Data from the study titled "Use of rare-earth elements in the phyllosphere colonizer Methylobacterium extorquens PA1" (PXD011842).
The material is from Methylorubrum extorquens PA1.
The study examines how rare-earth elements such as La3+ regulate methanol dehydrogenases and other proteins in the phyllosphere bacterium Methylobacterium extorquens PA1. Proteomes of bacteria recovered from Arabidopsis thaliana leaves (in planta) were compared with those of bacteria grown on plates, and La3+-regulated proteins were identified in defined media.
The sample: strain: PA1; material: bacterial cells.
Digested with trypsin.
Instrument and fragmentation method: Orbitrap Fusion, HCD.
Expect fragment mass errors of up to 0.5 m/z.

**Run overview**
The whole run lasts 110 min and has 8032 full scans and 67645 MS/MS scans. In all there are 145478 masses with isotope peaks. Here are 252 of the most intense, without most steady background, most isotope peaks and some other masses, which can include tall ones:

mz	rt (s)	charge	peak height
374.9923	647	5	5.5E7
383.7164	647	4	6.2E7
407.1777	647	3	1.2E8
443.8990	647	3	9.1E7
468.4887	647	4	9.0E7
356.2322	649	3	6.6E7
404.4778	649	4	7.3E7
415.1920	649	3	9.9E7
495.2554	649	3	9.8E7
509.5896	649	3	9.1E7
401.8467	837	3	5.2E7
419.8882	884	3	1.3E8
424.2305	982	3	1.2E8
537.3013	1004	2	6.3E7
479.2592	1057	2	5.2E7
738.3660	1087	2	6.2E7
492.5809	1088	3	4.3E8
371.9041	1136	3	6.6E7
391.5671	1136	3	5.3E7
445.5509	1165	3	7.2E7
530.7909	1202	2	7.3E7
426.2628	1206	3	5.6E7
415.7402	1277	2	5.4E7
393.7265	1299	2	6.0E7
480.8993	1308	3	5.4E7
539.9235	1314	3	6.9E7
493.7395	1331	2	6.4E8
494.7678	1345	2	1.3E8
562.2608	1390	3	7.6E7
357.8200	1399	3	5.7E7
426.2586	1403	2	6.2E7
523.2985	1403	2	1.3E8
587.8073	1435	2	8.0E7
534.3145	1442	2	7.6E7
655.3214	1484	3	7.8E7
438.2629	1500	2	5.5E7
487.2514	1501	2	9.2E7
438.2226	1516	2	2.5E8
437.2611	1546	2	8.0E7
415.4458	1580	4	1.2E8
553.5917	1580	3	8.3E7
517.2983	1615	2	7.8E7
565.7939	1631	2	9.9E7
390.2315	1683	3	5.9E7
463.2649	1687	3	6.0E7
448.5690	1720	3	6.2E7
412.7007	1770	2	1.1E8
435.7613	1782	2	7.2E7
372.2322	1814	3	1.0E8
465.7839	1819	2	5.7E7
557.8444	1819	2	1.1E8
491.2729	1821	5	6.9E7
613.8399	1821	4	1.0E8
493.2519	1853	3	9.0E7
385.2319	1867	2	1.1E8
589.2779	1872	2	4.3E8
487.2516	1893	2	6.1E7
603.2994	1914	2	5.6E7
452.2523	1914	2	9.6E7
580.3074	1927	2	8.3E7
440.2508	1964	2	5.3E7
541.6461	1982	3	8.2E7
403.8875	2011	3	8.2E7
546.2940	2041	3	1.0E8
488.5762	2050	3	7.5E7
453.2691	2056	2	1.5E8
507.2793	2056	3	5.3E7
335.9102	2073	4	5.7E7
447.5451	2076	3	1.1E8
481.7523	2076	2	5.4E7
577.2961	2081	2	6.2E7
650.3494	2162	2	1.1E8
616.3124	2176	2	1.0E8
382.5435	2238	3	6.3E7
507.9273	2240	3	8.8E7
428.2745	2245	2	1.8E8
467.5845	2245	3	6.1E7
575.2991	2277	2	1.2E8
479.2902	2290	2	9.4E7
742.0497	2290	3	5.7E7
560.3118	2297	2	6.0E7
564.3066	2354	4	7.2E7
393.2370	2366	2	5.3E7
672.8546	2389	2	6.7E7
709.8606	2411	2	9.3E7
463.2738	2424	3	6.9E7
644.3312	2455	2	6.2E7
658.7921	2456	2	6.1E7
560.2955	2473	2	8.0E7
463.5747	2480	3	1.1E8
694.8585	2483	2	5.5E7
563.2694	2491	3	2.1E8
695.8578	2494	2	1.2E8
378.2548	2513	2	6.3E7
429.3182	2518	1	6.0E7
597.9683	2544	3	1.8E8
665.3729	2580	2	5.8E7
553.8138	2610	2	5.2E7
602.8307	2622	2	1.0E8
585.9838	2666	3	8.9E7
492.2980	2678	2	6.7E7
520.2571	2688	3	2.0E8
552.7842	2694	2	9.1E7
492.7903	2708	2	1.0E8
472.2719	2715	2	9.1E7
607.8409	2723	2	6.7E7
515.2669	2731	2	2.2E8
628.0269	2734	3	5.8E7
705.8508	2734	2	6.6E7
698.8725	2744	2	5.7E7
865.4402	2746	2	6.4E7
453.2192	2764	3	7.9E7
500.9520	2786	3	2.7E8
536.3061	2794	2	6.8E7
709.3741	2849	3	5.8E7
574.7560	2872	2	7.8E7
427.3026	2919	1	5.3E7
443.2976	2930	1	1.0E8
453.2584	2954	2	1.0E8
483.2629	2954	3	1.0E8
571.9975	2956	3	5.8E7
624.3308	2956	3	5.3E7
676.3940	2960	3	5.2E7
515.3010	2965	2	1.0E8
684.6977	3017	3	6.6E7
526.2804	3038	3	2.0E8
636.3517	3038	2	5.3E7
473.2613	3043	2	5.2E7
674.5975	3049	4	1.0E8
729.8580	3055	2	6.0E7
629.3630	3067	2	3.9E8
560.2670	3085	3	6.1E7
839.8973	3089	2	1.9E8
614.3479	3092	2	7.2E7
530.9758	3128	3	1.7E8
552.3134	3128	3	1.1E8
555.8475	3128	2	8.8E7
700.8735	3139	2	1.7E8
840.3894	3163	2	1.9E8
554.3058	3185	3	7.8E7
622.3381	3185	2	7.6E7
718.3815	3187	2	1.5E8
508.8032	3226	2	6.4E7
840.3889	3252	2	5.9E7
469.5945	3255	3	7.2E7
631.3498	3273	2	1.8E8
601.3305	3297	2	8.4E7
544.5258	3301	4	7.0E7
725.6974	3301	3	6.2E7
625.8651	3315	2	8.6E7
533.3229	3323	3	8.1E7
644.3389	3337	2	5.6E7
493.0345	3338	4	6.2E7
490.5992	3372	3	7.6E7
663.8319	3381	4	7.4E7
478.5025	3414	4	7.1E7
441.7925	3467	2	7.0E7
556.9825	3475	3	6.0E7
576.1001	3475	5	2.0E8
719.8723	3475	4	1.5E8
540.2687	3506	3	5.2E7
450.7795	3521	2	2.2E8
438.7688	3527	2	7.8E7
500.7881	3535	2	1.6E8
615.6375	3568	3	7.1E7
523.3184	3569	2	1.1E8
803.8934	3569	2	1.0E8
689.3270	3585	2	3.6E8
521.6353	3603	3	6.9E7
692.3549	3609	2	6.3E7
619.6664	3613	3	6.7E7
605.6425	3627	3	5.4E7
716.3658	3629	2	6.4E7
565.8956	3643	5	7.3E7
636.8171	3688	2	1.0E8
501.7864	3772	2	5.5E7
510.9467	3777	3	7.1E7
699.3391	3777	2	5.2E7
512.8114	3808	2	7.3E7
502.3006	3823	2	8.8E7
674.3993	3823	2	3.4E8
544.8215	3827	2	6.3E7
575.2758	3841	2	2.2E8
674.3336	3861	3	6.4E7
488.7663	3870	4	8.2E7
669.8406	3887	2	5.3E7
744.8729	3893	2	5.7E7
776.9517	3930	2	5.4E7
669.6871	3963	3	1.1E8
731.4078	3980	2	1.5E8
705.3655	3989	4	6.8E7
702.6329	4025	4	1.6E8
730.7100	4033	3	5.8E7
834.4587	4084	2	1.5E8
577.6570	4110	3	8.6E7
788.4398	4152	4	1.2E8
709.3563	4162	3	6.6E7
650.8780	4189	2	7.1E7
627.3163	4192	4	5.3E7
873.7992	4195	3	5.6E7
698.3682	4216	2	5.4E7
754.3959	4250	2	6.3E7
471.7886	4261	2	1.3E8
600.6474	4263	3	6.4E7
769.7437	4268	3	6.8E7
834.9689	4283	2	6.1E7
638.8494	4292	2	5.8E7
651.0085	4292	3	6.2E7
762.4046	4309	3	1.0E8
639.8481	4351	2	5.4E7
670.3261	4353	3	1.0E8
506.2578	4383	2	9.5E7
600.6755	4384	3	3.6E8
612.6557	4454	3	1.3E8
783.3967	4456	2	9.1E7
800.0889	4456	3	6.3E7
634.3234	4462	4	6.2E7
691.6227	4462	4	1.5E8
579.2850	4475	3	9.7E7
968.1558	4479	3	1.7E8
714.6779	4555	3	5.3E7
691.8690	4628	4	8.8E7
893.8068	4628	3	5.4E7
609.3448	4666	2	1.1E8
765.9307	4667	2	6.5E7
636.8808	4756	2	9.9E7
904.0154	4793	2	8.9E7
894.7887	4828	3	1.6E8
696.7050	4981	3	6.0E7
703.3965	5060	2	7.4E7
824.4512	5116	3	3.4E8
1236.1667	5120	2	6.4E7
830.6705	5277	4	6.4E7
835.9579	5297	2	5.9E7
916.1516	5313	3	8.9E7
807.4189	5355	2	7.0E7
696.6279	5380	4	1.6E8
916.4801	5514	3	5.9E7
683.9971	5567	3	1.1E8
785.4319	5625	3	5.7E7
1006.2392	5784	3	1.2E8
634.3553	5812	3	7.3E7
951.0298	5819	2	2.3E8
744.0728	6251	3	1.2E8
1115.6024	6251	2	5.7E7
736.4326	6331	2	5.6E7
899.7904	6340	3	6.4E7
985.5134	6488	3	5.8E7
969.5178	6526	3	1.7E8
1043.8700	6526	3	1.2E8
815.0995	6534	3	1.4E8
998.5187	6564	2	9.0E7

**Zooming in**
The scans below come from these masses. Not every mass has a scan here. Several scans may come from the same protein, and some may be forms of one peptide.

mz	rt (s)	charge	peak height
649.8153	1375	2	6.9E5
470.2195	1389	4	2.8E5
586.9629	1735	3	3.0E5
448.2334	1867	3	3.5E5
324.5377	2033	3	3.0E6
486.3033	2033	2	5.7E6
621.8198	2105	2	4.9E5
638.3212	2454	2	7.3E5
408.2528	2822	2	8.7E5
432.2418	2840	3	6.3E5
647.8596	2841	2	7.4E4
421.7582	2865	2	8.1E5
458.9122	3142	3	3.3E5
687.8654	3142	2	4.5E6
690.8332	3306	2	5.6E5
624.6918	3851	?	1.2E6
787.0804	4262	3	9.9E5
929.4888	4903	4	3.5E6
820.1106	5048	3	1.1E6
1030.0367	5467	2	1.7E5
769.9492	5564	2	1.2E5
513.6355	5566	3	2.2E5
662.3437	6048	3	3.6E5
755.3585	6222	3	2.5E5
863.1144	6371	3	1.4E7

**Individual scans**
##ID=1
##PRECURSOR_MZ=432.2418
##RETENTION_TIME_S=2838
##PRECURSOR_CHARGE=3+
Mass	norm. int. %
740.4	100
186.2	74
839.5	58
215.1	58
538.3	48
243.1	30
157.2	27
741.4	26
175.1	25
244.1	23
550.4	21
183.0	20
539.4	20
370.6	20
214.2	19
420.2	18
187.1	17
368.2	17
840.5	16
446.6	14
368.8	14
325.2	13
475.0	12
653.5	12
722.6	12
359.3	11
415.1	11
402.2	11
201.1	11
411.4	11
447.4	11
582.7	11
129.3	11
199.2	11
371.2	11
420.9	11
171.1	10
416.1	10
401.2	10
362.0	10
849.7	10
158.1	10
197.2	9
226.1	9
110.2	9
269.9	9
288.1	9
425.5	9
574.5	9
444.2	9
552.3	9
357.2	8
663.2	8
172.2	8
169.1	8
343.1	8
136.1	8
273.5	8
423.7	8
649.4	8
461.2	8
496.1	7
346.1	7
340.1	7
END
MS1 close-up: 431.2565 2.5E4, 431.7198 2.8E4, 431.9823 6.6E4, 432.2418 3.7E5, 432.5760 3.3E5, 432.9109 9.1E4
Putative IDs:
#1 LENVVSDHLLR - 0.99
Ions assigned:
740.4 y6
839.5 y7
215.1 a2
538.3 y4
243.1 b2
741.4 y6 M+1
175.1 y1
539.4 y4 M+1
420.2 y7^2
840.5 y7 M+1
401.2 y3
110.2 imm(H)
288.1 y2
357.2 b3
340.1 b3-NH3

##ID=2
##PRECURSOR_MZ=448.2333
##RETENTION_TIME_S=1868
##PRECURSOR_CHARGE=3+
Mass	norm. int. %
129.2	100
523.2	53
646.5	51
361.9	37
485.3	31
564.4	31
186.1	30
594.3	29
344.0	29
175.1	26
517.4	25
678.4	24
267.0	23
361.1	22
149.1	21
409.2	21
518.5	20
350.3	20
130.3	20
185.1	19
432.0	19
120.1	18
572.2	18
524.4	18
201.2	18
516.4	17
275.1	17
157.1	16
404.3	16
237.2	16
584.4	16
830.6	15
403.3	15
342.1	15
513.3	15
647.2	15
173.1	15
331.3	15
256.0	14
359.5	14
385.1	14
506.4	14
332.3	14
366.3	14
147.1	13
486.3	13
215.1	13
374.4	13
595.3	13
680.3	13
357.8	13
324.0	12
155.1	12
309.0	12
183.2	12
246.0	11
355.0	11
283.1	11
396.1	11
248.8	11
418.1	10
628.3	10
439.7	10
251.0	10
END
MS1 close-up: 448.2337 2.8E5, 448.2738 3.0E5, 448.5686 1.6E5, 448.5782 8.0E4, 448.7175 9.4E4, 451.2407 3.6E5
Putative IDs:
#1 HVLVDNAANYAR - 0.98
Ions assigned:
523.2 y4
564.4 b5
594.3 y5
175.1 y1
678.4 b6
409.2 y3
524.4 y4 M+1
157.1 y1-H2O
237.2 b2
595.3 y5 M+1

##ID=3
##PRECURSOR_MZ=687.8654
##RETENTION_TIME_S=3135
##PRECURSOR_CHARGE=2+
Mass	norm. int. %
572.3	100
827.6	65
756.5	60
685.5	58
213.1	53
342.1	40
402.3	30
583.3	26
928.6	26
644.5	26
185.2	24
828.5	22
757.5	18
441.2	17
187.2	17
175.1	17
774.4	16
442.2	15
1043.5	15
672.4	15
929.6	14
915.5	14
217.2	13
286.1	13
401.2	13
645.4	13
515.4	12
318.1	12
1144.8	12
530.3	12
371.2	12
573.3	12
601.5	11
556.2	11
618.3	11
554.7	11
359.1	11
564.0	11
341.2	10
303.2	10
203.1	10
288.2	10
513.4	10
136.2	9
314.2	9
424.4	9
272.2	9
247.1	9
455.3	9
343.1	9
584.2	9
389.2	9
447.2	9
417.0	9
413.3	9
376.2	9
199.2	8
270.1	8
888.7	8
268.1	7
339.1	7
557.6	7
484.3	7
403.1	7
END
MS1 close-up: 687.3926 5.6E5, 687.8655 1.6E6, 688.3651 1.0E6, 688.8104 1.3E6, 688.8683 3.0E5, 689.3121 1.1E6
Putative IDs:
#1 ETTDTAALGLVQR - 0.99
Ions assigned:
572.3 y5
827.6 y8
756.5 y7
685.5 y6
213.1 b2-H2O
402.3 y3
928.6 y9
828.5 y8 M+1
757.5 y7 M+1
175.1 y1
1043.5 y10
672.4 b7-H2O
929.6 y9 M+1
515.4 y4
1144.8 y11
530.3 b5-H2O
573.3 y5 M+1
303.2 y2
203.1 a2
447.2 b4
403.1 y3 M+1

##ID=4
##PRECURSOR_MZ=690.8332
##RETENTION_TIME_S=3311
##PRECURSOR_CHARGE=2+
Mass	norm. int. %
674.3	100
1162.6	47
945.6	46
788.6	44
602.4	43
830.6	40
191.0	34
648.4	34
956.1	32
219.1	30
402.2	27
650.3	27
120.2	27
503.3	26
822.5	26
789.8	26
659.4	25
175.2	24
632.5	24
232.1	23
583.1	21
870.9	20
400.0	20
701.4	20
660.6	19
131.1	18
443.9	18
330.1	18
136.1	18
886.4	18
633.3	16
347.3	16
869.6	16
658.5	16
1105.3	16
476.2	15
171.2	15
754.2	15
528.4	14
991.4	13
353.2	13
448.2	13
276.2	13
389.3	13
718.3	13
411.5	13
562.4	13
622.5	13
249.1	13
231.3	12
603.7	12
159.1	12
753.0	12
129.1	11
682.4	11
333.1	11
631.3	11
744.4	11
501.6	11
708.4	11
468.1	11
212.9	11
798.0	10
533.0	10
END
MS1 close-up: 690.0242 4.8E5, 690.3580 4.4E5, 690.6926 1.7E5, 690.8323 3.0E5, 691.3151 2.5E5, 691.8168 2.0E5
Putative IDs:
#1 AFGC(cam)DEVVTGIGR - 0.99
Ions assigned:
1162.6 y11
945.6 y9
602.4 y6
830.6 y8
191.0 a2
219.1 b2
402.2 y4
120.2 imm(F)
503.3 y5
175.2 y1
232.1 y2
701.4 y7
1105.3 y10
276.2 b3

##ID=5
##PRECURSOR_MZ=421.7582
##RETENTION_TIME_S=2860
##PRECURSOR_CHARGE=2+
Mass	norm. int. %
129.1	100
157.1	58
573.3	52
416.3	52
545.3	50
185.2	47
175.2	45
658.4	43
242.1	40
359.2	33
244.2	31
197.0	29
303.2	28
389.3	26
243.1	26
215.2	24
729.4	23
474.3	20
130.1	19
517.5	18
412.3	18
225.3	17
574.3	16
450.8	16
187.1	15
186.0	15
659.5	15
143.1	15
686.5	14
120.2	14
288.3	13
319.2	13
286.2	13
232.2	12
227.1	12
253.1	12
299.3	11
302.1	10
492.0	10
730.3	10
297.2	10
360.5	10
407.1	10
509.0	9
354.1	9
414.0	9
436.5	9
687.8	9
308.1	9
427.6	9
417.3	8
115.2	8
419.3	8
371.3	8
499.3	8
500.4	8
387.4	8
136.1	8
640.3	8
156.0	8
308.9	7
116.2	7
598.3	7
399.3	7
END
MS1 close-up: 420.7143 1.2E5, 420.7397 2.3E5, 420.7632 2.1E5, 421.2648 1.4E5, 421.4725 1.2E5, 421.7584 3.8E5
Putative IDs:
#1 LALEIAGR - 0.99
Ions assigned:
157.1 a2 or y1-H2O
416.3 y4
545.3 y5
185.2 b2
175.2 y1
658.4 y6
303.2 y3
215.2 y2-NH3
729.4 y7
659.5 y6 M+1
286.2 y3-NH3
232.2 y2
730.3 y7 M+1
417.3 y4 M+1
640.3 y6-H2O

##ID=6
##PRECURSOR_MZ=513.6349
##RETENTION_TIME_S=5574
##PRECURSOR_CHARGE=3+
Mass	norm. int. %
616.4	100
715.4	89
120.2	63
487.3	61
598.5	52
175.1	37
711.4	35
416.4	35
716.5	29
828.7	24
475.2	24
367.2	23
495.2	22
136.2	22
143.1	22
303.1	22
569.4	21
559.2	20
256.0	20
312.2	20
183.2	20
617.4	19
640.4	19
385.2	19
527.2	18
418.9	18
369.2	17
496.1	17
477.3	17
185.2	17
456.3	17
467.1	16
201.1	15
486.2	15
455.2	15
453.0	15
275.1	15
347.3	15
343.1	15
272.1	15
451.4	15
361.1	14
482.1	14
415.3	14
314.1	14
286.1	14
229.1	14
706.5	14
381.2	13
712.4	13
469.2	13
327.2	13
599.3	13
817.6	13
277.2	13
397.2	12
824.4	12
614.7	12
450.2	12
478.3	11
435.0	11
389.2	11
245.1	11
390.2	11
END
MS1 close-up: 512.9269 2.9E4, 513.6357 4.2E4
Putative IDs:
#1 AALAEAALIVEAIQR - 0.99
Ions assigned:
616.4 y5
715.4 y6
487.3 y4
598.5 b7
175.1 y1
711.4 b8
416.4 y3
716.5 y6 M+1
828.7 y7
143.1 b2
303.1 y2
617.4 y5 M+1
527.2 b6
456.3 b5
712.4 b8 M+1
327.2 b4
599.3 b7 M+1
824.4 b9

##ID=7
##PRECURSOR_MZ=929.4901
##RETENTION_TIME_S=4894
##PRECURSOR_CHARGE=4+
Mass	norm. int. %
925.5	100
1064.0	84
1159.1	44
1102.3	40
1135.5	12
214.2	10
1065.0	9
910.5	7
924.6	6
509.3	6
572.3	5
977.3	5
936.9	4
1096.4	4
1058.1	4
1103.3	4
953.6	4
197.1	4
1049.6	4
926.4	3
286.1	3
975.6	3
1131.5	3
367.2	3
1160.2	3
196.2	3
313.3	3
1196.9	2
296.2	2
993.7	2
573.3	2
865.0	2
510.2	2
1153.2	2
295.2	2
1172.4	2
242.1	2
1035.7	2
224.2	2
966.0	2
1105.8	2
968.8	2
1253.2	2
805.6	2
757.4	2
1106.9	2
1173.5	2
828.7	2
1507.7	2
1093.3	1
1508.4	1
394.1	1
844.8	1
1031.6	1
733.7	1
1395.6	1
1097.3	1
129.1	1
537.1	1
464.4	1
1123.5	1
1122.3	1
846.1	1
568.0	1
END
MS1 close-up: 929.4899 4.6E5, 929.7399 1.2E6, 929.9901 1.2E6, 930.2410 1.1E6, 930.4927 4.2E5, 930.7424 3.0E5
Putative IDs:
#1 QIAVDPYAENRDTGSLILIDRETTDTAALGLVQR - 0.90
Ions assigned:
1064.0 y29^3
1102.3 y30^3
214.2 a2
509.3 b5-H2O
572.3 y5
936.9 y17^2
1049.6 y19^2
286.1 y2-NH3
313.3 b3
296.2 b3-NH3
573.3 y5 M+1

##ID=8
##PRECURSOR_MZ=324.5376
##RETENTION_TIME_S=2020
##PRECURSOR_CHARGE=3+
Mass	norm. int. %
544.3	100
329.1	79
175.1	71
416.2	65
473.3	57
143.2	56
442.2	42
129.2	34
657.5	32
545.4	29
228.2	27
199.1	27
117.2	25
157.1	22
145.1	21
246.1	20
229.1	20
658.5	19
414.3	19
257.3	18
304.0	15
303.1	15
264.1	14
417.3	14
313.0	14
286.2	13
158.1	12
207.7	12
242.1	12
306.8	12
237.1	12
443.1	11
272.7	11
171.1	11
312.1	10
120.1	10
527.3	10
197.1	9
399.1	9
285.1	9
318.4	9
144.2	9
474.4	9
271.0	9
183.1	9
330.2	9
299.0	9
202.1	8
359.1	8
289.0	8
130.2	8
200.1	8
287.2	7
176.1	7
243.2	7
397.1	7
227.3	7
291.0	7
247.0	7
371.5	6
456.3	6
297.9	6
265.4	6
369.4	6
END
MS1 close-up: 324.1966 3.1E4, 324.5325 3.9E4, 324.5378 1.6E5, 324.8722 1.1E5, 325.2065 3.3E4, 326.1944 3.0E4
Putative IDs:
#1 SGGLLAGLKR - 0.99
Ions assigned:
544.3 y5
329.1 y6^2
175.1 y1
416.2 y3
473.3 y4
657.5 y6
545.4 y5 M+1
157.1 y1-H2O
145.1 b2
414.3 y8^2
303.1 y2
417.3 y3 M+1
286.2 y2-NH3
272.7 y5^2
474.4 y4 M+1
202.1 b3
456.3 y4-NH3

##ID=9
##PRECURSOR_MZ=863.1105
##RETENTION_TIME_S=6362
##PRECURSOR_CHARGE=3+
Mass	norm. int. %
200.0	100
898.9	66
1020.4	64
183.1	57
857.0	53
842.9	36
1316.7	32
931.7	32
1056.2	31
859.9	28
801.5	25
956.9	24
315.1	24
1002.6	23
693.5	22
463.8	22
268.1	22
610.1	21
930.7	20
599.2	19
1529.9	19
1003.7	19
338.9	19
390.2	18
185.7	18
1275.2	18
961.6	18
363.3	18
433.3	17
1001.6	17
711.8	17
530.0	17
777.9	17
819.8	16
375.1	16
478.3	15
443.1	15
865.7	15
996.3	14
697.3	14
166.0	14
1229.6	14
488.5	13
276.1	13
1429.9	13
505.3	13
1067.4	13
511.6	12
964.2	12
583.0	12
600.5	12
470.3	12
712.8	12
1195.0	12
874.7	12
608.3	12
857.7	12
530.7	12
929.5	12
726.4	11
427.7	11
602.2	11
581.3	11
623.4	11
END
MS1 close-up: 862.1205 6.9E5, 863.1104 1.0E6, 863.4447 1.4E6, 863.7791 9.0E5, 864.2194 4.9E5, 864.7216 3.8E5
Putative IDs:
#1 AQYDAGADPAVVLSDLAGFTHLVTR - 0.99
Ions assigned:
200.0 b2
898.9 y17^2
1020.4 y20^2
183.1 b2-NH3
857.0 precursor-H2O^3
1316.7 y12
931.7 b19^2
930.7 y8
363.3 b3
1001.6 y9
375.1 y3
478.3 b4
1229.6 y11
488.5 y4
276.1 y2
1429.9 y13
470.3 y4-H2O
1195.0 y23^2
726.4 y6

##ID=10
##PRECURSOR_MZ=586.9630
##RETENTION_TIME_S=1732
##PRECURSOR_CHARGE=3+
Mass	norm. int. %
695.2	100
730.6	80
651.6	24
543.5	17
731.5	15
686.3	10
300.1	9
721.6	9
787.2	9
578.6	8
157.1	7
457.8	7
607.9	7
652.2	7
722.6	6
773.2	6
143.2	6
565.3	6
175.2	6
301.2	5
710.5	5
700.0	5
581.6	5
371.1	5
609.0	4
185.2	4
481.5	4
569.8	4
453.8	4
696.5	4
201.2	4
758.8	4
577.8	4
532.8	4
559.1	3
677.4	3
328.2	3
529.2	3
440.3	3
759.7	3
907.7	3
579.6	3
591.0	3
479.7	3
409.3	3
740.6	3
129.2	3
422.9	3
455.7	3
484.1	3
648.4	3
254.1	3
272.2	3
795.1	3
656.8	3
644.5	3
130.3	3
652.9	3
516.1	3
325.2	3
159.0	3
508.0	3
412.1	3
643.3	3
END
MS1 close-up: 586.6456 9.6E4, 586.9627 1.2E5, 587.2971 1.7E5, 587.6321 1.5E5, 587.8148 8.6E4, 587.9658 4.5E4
Putative IDs:
#1 ADIASSEGNGTARPSLGR - 0.99
Ions assigned:
695.2 y14^2
730.6 y15^2
651.6 y13^2
543.5 y11^2
686.3 y14-NH3^2 or y14-H2O^2
300.1 b3
721.6 y15-H2O^2
787.2 y16^2
175.2 y1
371.1 b4
272.2 a3
159.0 a2

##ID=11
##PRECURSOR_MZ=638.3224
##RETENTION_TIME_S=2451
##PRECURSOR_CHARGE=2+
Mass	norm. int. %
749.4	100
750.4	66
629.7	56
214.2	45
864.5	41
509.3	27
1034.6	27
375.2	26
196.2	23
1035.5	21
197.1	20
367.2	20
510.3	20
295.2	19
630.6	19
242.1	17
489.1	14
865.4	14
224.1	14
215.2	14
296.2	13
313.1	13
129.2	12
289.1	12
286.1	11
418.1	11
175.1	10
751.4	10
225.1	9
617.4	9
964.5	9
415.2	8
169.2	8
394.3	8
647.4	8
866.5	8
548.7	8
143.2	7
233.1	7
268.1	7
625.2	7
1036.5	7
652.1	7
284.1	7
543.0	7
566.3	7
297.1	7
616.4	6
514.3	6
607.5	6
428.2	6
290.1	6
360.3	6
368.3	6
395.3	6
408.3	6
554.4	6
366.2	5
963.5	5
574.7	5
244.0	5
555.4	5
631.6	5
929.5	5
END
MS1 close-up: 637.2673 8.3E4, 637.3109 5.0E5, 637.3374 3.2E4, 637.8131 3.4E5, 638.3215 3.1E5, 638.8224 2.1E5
Putative IDs:
#1 QIAVDPYAENR - 0.99
Ions assigned:
749.4 y6
629.7 precursor-H2O^2
214.2 a2
864.5 y7
509.3 b5-H2O
1034.6 y9
375.2 y6^2
1035.5 y9 M+1
295.2 b3-H2O
242.1 b2
489.1 y4
865.4 y7 M+1
224.1 b2-H2O
313.1 b3
289.1 y2
418.1 y3
175.1 y1
394.3 b4-H2O
963.5 y8

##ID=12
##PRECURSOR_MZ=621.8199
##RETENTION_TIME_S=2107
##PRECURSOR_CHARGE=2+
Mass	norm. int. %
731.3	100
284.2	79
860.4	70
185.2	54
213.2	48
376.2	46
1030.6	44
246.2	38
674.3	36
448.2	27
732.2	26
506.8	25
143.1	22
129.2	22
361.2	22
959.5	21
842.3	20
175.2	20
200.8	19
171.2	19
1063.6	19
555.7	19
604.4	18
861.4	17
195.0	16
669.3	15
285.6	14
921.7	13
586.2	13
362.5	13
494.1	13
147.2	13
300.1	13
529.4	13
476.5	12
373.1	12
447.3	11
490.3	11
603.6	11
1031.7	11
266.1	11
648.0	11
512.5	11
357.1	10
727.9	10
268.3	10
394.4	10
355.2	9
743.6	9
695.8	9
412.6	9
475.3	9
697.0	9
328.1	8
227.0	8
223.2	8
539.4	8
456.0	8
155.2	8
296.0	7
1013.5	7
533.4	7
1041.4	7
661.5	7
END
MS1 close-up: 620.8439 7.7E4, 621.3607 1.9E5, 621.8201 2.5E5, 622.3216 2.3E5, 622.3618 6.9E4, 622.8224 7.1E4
Putative IDs:
#1 VIAVEGPEGTDR - 0.99
Ions assigned:
731.3 y7
284.2 b3
860.4 y8
185.2 a2
213.2 b2
1030.6 y10
674.3 y6
448.2 y4
732.2 y7 M+1
959.5 y9
175.2 y1
861.4 y8 M+1
1031.7 y10 M+1
355.2 a4
1013.5 y10-NH3

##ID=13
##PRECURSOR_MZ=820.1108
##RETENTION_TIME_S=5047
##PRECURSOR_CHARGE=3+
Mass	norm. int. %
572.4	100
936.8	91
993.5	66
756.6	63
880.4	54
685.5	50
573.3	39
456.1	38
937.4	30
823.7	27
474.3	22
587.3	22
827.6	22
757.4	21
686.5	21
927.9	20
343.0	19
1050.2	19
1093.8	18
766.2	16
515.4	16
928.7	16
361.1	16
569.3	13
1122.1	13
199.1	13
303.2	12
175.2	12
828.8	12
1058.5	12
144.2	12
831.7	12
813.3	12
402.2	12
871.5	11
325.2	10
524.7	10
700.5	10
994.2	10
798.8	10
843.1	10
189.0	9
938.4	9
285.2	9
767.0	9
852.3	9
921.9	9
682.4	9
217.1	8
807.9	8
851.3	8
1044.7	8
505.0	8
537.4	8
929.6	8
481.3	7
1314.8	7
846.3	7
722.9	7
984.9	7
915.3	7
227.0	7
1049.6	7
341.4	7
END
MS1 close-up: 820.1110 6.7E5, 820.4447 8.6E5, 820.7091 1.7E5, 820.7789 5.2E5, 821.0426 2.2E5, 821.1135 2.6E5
Relative to scan 3, the neutral mass is about 1083.59 Da heavier. The peaks in common include that scan's y1, y2, y3, y4, y5, y6, y7 and y8.
Putative IDs:
#1 DTGSLILIDRETTDTAALGLVQR - 0.99
Ions assigned:
572.4 y5
936.8 y17^2
993.5 y18^2
756.6 y7
880.4 y16^2
685.5 y6
573.3 y5 M+1
823.7 y15^2
474.3 b5
587.3 b6
827.6 y8
686.5 y6 M+1
766.2 y14^2 or b14^2
515.4 y4
361.1 b4
569.3 b6-H2O
1122.1 y21^2
199.1 b2-H2O
303.2 y2
175.2 y1
402.2 y3
700.5 b7
843.1 b16-H2O^2
189.0 a2
285.2 y2-H2O
852.3 b16^2
682.4 b7-H2O
217.1 b2
1314.8 b12
1049.6 y19^2

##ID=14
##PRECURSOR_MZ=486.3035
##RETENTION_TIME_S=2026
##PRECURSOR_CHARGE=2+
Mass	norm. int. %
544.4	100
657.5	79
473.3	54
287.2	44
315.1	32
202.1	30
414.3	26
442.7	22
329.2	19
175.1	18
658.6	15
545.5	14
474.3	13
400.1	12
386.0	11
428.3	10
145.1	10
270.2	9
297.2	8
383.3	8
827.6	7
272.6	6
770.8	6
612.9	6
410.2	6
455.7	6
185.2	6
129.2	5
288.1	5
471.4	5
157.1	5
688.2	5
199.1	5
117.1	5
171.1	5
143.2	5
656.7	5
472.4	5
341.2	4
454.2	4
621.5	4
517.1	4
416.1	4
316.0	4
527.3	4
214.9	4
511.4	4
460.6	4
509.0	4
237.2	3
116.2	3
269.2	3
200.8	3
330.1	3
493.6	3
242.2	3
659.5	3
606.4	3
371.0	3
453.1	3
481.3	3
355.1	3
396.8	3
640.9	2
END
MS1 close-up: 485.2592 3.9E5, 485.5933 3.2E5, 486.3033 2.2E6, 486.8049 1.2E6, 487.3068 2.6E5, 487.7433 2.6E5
The same neutral mass as scan 8, at another charge and at about the same time. The peaks in common include scan 8's b2, b3, y1, y4, y5, y6, y6^2 and y8^2.
Putative IDs:
#1 SGGLLAGLKR - 0.99
Ions assigned:
544.4 y5
657.5 y6
473.3 y4
287.2 a4
315.1 b4
202.1 b3
414.3 y8^2
442.7 y9^2
329.2 y6^2
175.1 y1
658.6 y6 M+1
545.5 y5 M+1
474.3 y4 M+1
386.0 y7^2
428.3 b5
145.1 b2
297.2 b4-H2O
827.6 y8
410.2 b5-H2O
157.1 y1-H2O
117.1 a2
481.3 b6-H2O

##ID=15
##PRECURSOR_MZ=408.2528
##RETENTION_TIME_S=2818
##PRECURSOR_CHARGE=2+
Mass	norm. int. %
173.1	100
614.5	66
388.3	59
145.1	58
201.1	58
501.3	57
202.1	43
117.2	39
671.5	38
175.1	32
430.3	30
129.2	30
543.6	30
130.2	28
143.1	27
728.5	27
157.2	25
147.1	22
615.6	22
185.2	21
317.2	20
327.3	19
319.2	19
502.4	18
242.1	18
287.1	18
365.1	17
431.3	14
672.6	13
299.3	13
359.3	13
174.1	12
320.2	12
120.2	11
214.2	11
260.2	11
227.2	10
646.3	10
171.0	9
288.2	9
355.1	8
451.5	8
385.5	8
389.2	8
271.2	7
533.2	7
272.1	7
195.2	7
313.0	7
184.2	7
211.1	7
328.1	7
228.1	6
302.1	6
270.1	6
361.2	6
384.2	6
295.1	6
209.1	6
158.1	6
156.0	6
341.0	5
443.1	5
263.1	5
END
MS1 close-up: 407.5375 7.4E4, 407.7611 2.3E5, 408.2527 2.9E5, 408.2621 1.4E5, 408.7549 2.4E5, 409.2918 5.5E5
Compared with scan 8, the neutral mass is about 156.10 Da lighter. Recurring here: that scan's b2. Moved by the same mass: that scan's y2 to 147.1 (y1 here), y3 to 260.2 (y2 here), y4 to 317.2 (y3 here), y5 to 388.3 (y4 here), y6 to 501.3 (y5 here).
Putative IDs:
#1 SGGLLAGLK - 0.99
Ions assigned:
614.5 y6
388.3 y4
145.1 b2
501.3 y5
117.2 a2
671.5 y7
728.5 y8
147.1 y1
615.6 y6 M+1
317.2 y3
502.4 y5 M+1
672.6 y7 M+1
260.2 y2
389.2 y4 M+1
184.2 b3-H2O

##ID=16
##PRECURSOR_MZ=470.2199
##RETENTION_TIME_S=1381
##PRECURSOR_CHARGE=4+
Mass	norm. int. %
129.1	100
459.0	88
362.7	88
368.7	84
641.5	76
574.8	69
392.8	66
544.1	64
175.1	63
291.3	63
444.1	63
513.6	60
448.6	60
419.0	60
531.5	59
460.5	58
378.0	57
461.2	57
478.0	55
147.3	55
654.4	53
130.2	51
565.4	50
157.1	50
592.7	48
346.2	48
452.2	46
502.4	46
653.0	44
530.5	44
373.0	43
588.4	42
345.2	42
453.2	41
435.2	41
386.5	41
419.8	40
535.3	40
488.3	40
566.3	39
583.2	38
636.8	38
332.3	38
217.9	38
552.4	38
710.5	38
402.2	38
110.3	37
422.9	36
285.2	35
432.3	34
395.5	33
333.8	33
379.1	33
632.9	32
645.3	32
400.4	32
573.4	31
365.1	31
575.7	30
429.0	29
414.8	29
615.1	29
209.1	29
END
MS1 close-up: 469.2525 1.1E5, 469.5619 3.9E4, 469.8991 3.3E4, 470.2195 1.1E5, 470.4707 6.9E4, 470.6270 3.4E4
Putative IDs:
#1 MHAC(cam)GHDGHTAMLLGAAK - 0.99
Ions assigned:
147.3 y1
346.2 y4
502.4 b9^2
588.4 b11^2
535.3 y11^2
710.5 b13^2

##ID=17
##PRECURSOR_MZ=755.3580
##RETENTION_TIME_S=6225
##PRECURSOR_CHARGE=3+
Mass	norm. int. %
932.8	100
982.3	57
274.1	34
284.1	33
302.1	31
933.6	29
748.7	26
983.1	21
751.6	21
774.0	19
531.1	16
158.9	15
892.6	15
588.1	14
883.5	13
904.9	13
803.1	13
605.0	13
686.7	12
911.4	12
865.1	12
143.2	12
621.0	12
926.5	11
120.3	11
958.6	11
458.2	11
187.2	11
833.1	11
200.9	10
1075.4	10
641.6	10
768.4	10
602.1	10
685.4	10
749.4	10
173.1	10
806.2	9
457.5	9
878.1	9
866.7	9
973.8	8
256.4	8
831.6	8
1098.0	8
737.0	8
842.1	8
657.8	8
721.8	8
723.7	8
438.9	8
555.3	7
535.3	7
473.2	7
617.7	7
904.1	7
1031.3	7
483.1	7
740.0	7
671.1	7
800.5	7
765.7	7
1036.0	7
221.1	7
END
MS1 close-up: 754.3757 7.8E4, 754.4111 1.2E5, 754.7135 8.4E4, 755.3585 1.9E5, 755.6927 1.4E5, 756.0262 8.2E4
Putative IDs:
#1 DWVGFLDEVIADRDEGQSGR - 0.99
Ions assigned:
932.8 y17^2
982.3 y18^2
274.1 a2
284.1 b2-H2O
302.1 b2
774.0 y14^2
158.9 imm(W)
458.2 b4
1075.4 y19^2
602.1 y11^2
749.4 precursor-H2O^3
904.1 y16^2

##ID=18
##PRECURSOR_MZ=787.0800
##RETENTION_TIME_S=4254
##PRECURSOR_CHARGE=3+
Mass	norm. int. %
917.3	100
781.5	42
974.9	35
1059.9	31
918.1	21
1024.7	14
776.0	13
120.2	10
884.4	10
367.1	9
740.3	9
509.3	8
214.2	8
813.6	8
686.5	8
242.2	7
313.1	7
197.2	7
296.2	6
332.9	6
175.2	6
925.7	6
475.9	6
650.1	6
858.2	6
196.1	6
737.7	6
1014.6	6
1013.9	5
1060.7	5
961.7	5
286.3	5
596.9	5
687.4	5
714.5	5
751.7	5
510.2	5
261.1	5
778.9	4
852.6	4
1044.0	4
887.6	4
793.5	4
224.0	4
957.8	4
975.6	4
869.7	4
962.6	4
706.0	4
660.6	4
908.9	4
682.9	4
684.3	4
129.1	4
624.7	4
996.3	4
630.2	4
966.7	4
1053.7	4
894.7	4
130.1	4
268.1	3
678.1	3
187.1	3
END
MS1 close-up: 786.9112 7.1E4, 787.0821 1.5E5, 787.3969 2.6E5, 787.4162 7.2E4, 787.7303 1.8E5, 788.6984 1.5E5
Relative to scan 11, the neutral mass is about 1083.59 Da heavier. The peaks in common include scan 11's b2, b3 and y1. Moved by the same mass, divided by the ion's charge: that scan's y6^2 to 917.3 (y16^2 here).
Putative IDs:
#1 QIAVDPYAENRDTGSLILIDR - 0.99
Ions assigned:
917.3 y16^2
781.5 precursor-H2O^3
974.9 y17^2
1059.9 y19^2
509.3 b5-H2O
214.2 a2
242.2 b2
313.1 b3
175.2 y1

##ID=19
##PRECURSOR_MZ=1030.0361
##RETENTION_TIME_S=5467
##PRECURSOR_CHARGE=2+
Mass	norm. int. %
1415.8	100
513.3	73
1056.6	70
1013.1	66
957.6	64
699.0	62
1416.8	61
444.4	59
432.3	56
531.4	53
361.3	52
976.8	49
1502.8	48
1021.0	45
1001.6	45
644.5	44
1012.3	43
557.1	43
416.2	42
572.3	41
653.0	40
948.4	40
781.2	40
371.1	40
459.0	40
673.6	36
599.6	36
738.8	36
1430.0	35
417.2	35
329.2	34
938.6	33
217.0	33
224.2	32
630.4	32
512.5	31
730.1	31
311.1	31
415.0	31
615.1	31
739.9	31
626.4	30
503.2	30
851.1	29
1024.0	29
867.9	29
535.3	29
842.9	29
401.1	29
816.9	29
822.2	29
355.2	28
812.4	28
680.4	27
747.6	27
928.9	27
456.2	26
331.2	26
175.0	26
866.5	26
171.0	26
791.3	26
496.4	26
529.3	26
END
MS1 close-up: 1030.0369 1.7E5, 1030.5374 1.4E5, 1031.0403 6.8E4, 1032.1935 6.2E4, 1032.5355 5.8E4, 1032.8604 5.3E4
Putative IDs:
#1 AMLGALSPFDVGQAAVVAGER - 0.99
Ions assigned:
1415.8 y14
1056.6 y11
957.6 y10
1416.8 y14 M+1
444.4 b5
432.3 y4
531.4 y5
361.3 y3
1502.8 y15
1021.0 precursor-H2O^2
644.5 b7
630.4 y6
626.4 b7-H2O
355.2 b4-H2O

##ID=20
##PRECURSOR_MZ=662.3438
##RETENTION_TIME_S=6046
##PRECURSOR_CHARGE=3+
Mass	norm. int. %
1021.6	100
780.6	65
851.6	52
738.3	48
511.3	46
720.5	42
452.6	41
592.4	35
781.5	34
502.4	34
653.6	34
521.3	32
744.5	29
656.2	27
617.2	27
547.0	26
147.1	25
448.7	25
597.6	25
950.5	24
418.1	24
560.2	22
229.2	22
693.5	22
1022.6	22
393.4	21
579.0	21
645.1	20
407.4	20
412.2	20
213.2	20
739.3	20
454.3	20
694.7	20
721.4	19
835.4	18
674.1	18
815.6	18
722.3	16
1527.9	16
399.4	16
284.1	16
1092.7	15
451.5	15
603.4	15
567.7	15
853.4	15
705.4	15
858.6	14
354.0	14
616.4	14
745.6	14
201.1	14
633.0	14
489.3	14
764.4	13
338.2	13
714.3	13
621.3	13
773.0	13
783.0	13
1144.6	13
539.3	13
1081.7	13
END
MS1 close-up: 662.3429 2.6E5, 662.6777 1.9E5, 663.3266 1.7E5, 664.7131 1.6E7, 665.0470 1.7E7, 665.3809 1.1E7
Putative IDs:
#1 DIWHSVPDALASTANFLK - 0.99
Ions assigned:
1021.6 b9
780.6 y7
851.6 y8
738.3 b6
511.3 b9^2
720.5 b6-H2O
592.4 y5
781.5 y7 M+1
502.4 b9-H2O^2
521.3 y4
147.1 y1
950.5 b8
229.2 b2
693.5 y6
1022.6 b9 M+1
407.4 y3
739.3 b6 M+1
721.4 b6-H2O M+1
835.4 b7
674.1 y13^2
603.4 b11^2
201.1 a2
621.3 b5-H2O

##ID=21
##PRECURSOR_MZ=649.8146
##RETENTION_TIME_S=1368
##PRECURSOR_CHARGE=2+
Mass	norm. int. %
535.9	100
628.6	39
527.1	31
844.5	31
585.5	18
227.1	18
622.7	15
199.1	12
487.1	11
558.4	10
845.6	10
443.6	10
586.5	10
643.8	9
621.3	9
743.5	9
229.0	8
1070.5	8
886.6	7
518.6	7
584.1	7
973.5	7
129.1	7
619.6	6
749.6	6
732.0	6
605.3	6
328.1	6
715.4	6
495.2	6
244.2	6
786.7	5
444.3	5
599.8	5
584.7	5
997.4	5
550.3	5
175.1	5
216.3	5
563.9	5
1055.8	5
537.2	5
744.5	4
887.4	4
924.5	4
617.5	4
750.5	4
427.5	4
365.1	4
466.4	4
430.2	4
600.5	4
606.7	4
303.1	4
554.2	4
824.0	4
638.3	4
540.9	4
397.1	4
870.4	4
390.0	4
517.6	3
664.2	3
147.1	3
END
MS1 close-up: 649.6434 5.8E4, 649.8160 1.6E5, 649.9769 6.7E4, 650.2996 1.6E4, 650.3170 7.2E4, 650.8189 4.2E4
Putative IDs:
#1 IDPETGQAGPADK - 0.99
Ions assigned:
535.9 y11^2
527.1 y11-H2O^2
844.5 y9
487.1 y5
558.4 y6
845.6 y9 M+1
743.5 y8
229.0 b2
1070.5 y11
973.5 y10
129.1 y1-H2O
244.2 y2-H2O
744.5 y8 M+1
430.2 y4
147.1 y1

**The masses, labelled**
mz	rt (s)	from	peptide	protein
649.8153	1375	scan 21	IDPETGQAGPADK	cysN
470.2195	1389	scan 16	MHAC(cam)GHDGHTAMLLGAAK	Amidohydrolase (A0AAX3W9A0)
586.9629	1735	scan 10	ADIASSEGNGTARPSLGR	dnaX
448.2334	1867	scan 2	HVLVDNAANYAR	Putative cytochrome P450 (A0A2N9AVU2)
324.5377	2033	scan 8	SGGLLAGLKR	cysN
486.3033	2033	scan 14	SGGLLAGLKR	cysN
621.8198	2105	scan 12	VIAVEGPEGTDR	Phosphatidate cytidylyltransferase (A0A1S1P1C6)
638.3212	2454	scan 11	QIAVDPYAENR	cysN
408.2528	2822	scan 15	SGGLLAGLK	cysN
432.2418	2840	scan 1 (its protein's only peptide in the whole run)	LENVVSDHLLR	DUF2218 domain-containing protein (A0AAX3WB42) (rests on one peptide)
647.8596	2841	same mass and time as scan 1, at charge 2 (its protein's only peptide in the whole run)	LENVVSDHLLR	DUF2218 domain-containing protein (A0AAX3WB42) (rests on one peptide)
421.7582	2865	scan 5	LALEIAGR	Putative cytochrome P450 (A0A2N9AVU2)
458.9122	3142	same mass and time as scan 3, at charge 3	ETTDTAALGLVQR	cysN
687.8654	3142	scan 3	ETTDTAALGLVQR	cysN
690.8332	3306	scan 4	AFGC(cam)DEVVTGIGR	Amidohydrolase (A0AAX3W9A0)
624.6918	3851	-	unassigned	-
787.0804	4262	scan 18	QIAVDPYAENRDTGSLILIDR	cysN
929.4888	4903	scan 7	QIAVDPYAENRDTGSLILIDRETTDTAALGLVQR	cysN
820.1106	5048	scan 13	DTGSLILIDRETTDTAALGLVQR	cysN
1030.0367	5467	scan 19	AMLGALSPFDVGQAAVVAGER	Phosphatidate cytidylyltransferase (A0A1S1P1C6)
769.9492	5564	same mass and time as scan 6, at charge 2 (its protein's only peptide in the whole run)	AALAEAALIVEAIQR	Glycosyltransferase (A0AAX3WGX0) (rests on one peptide)
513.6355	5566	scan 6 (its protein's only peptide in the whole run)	AALAEAALIVEAIQR	Glycosyltransferase (A0AAX3WGX0) (rests on one peptide)
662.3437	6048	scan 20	DIWHSVPDALASTANFLK	Lytic murein transglycosylase (A0AAX3WBG3)
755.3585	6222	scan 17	DWVGFLDEVIADRDEGQSGR	Putative cytochrome P450 (A0A2N9AVU2)
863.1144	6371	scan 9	AQYDAGADPAVVLSDLAGFTHLVTR	dnaX

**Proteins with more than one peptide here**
- Scans 2, 5 and 17: 3 peptides of Putative cytochrome P450 (TK0001_4848, A0A2N9AVU2, Methylorubrum extorquens). These scans cover residues 73-84, 160-167 and 220-239 of its 457 residues.
- Scans 3, 7, 8, 11, 13, 14, 15, 18 and 21: 8 peptides of Sulfate adenylyltransferase subunit 1 (cysN, A9W4X1, Methylorubrum extorquens). These scans cover residues 371-383, 399-432 and 456-465 of its 469 residues.
- Scans 4 and 16: 2 peptides of Amidohydrolase (KEC54_15155, A0AAX3W9A0, Methylorubrum extorquens). These scans cover residues 44-56 and 101-118 of its 388 residues.
- Scans 9 and 10: 2 peptides of DNA polymerase III subunit gamma/tau (dnaX, A0AAX3WK65, Methylorubrum extorquens). These scans cover residues 302-326 and 408-425 of its 626 residues.
- Scans 12 and 19: 2 peptides of Phosphatidate cytidylyltransferase (BK022_21630, A0A1S1P1C6, Methylorubrum extorquens). These scans cover residues 119-151 of its 241 residues.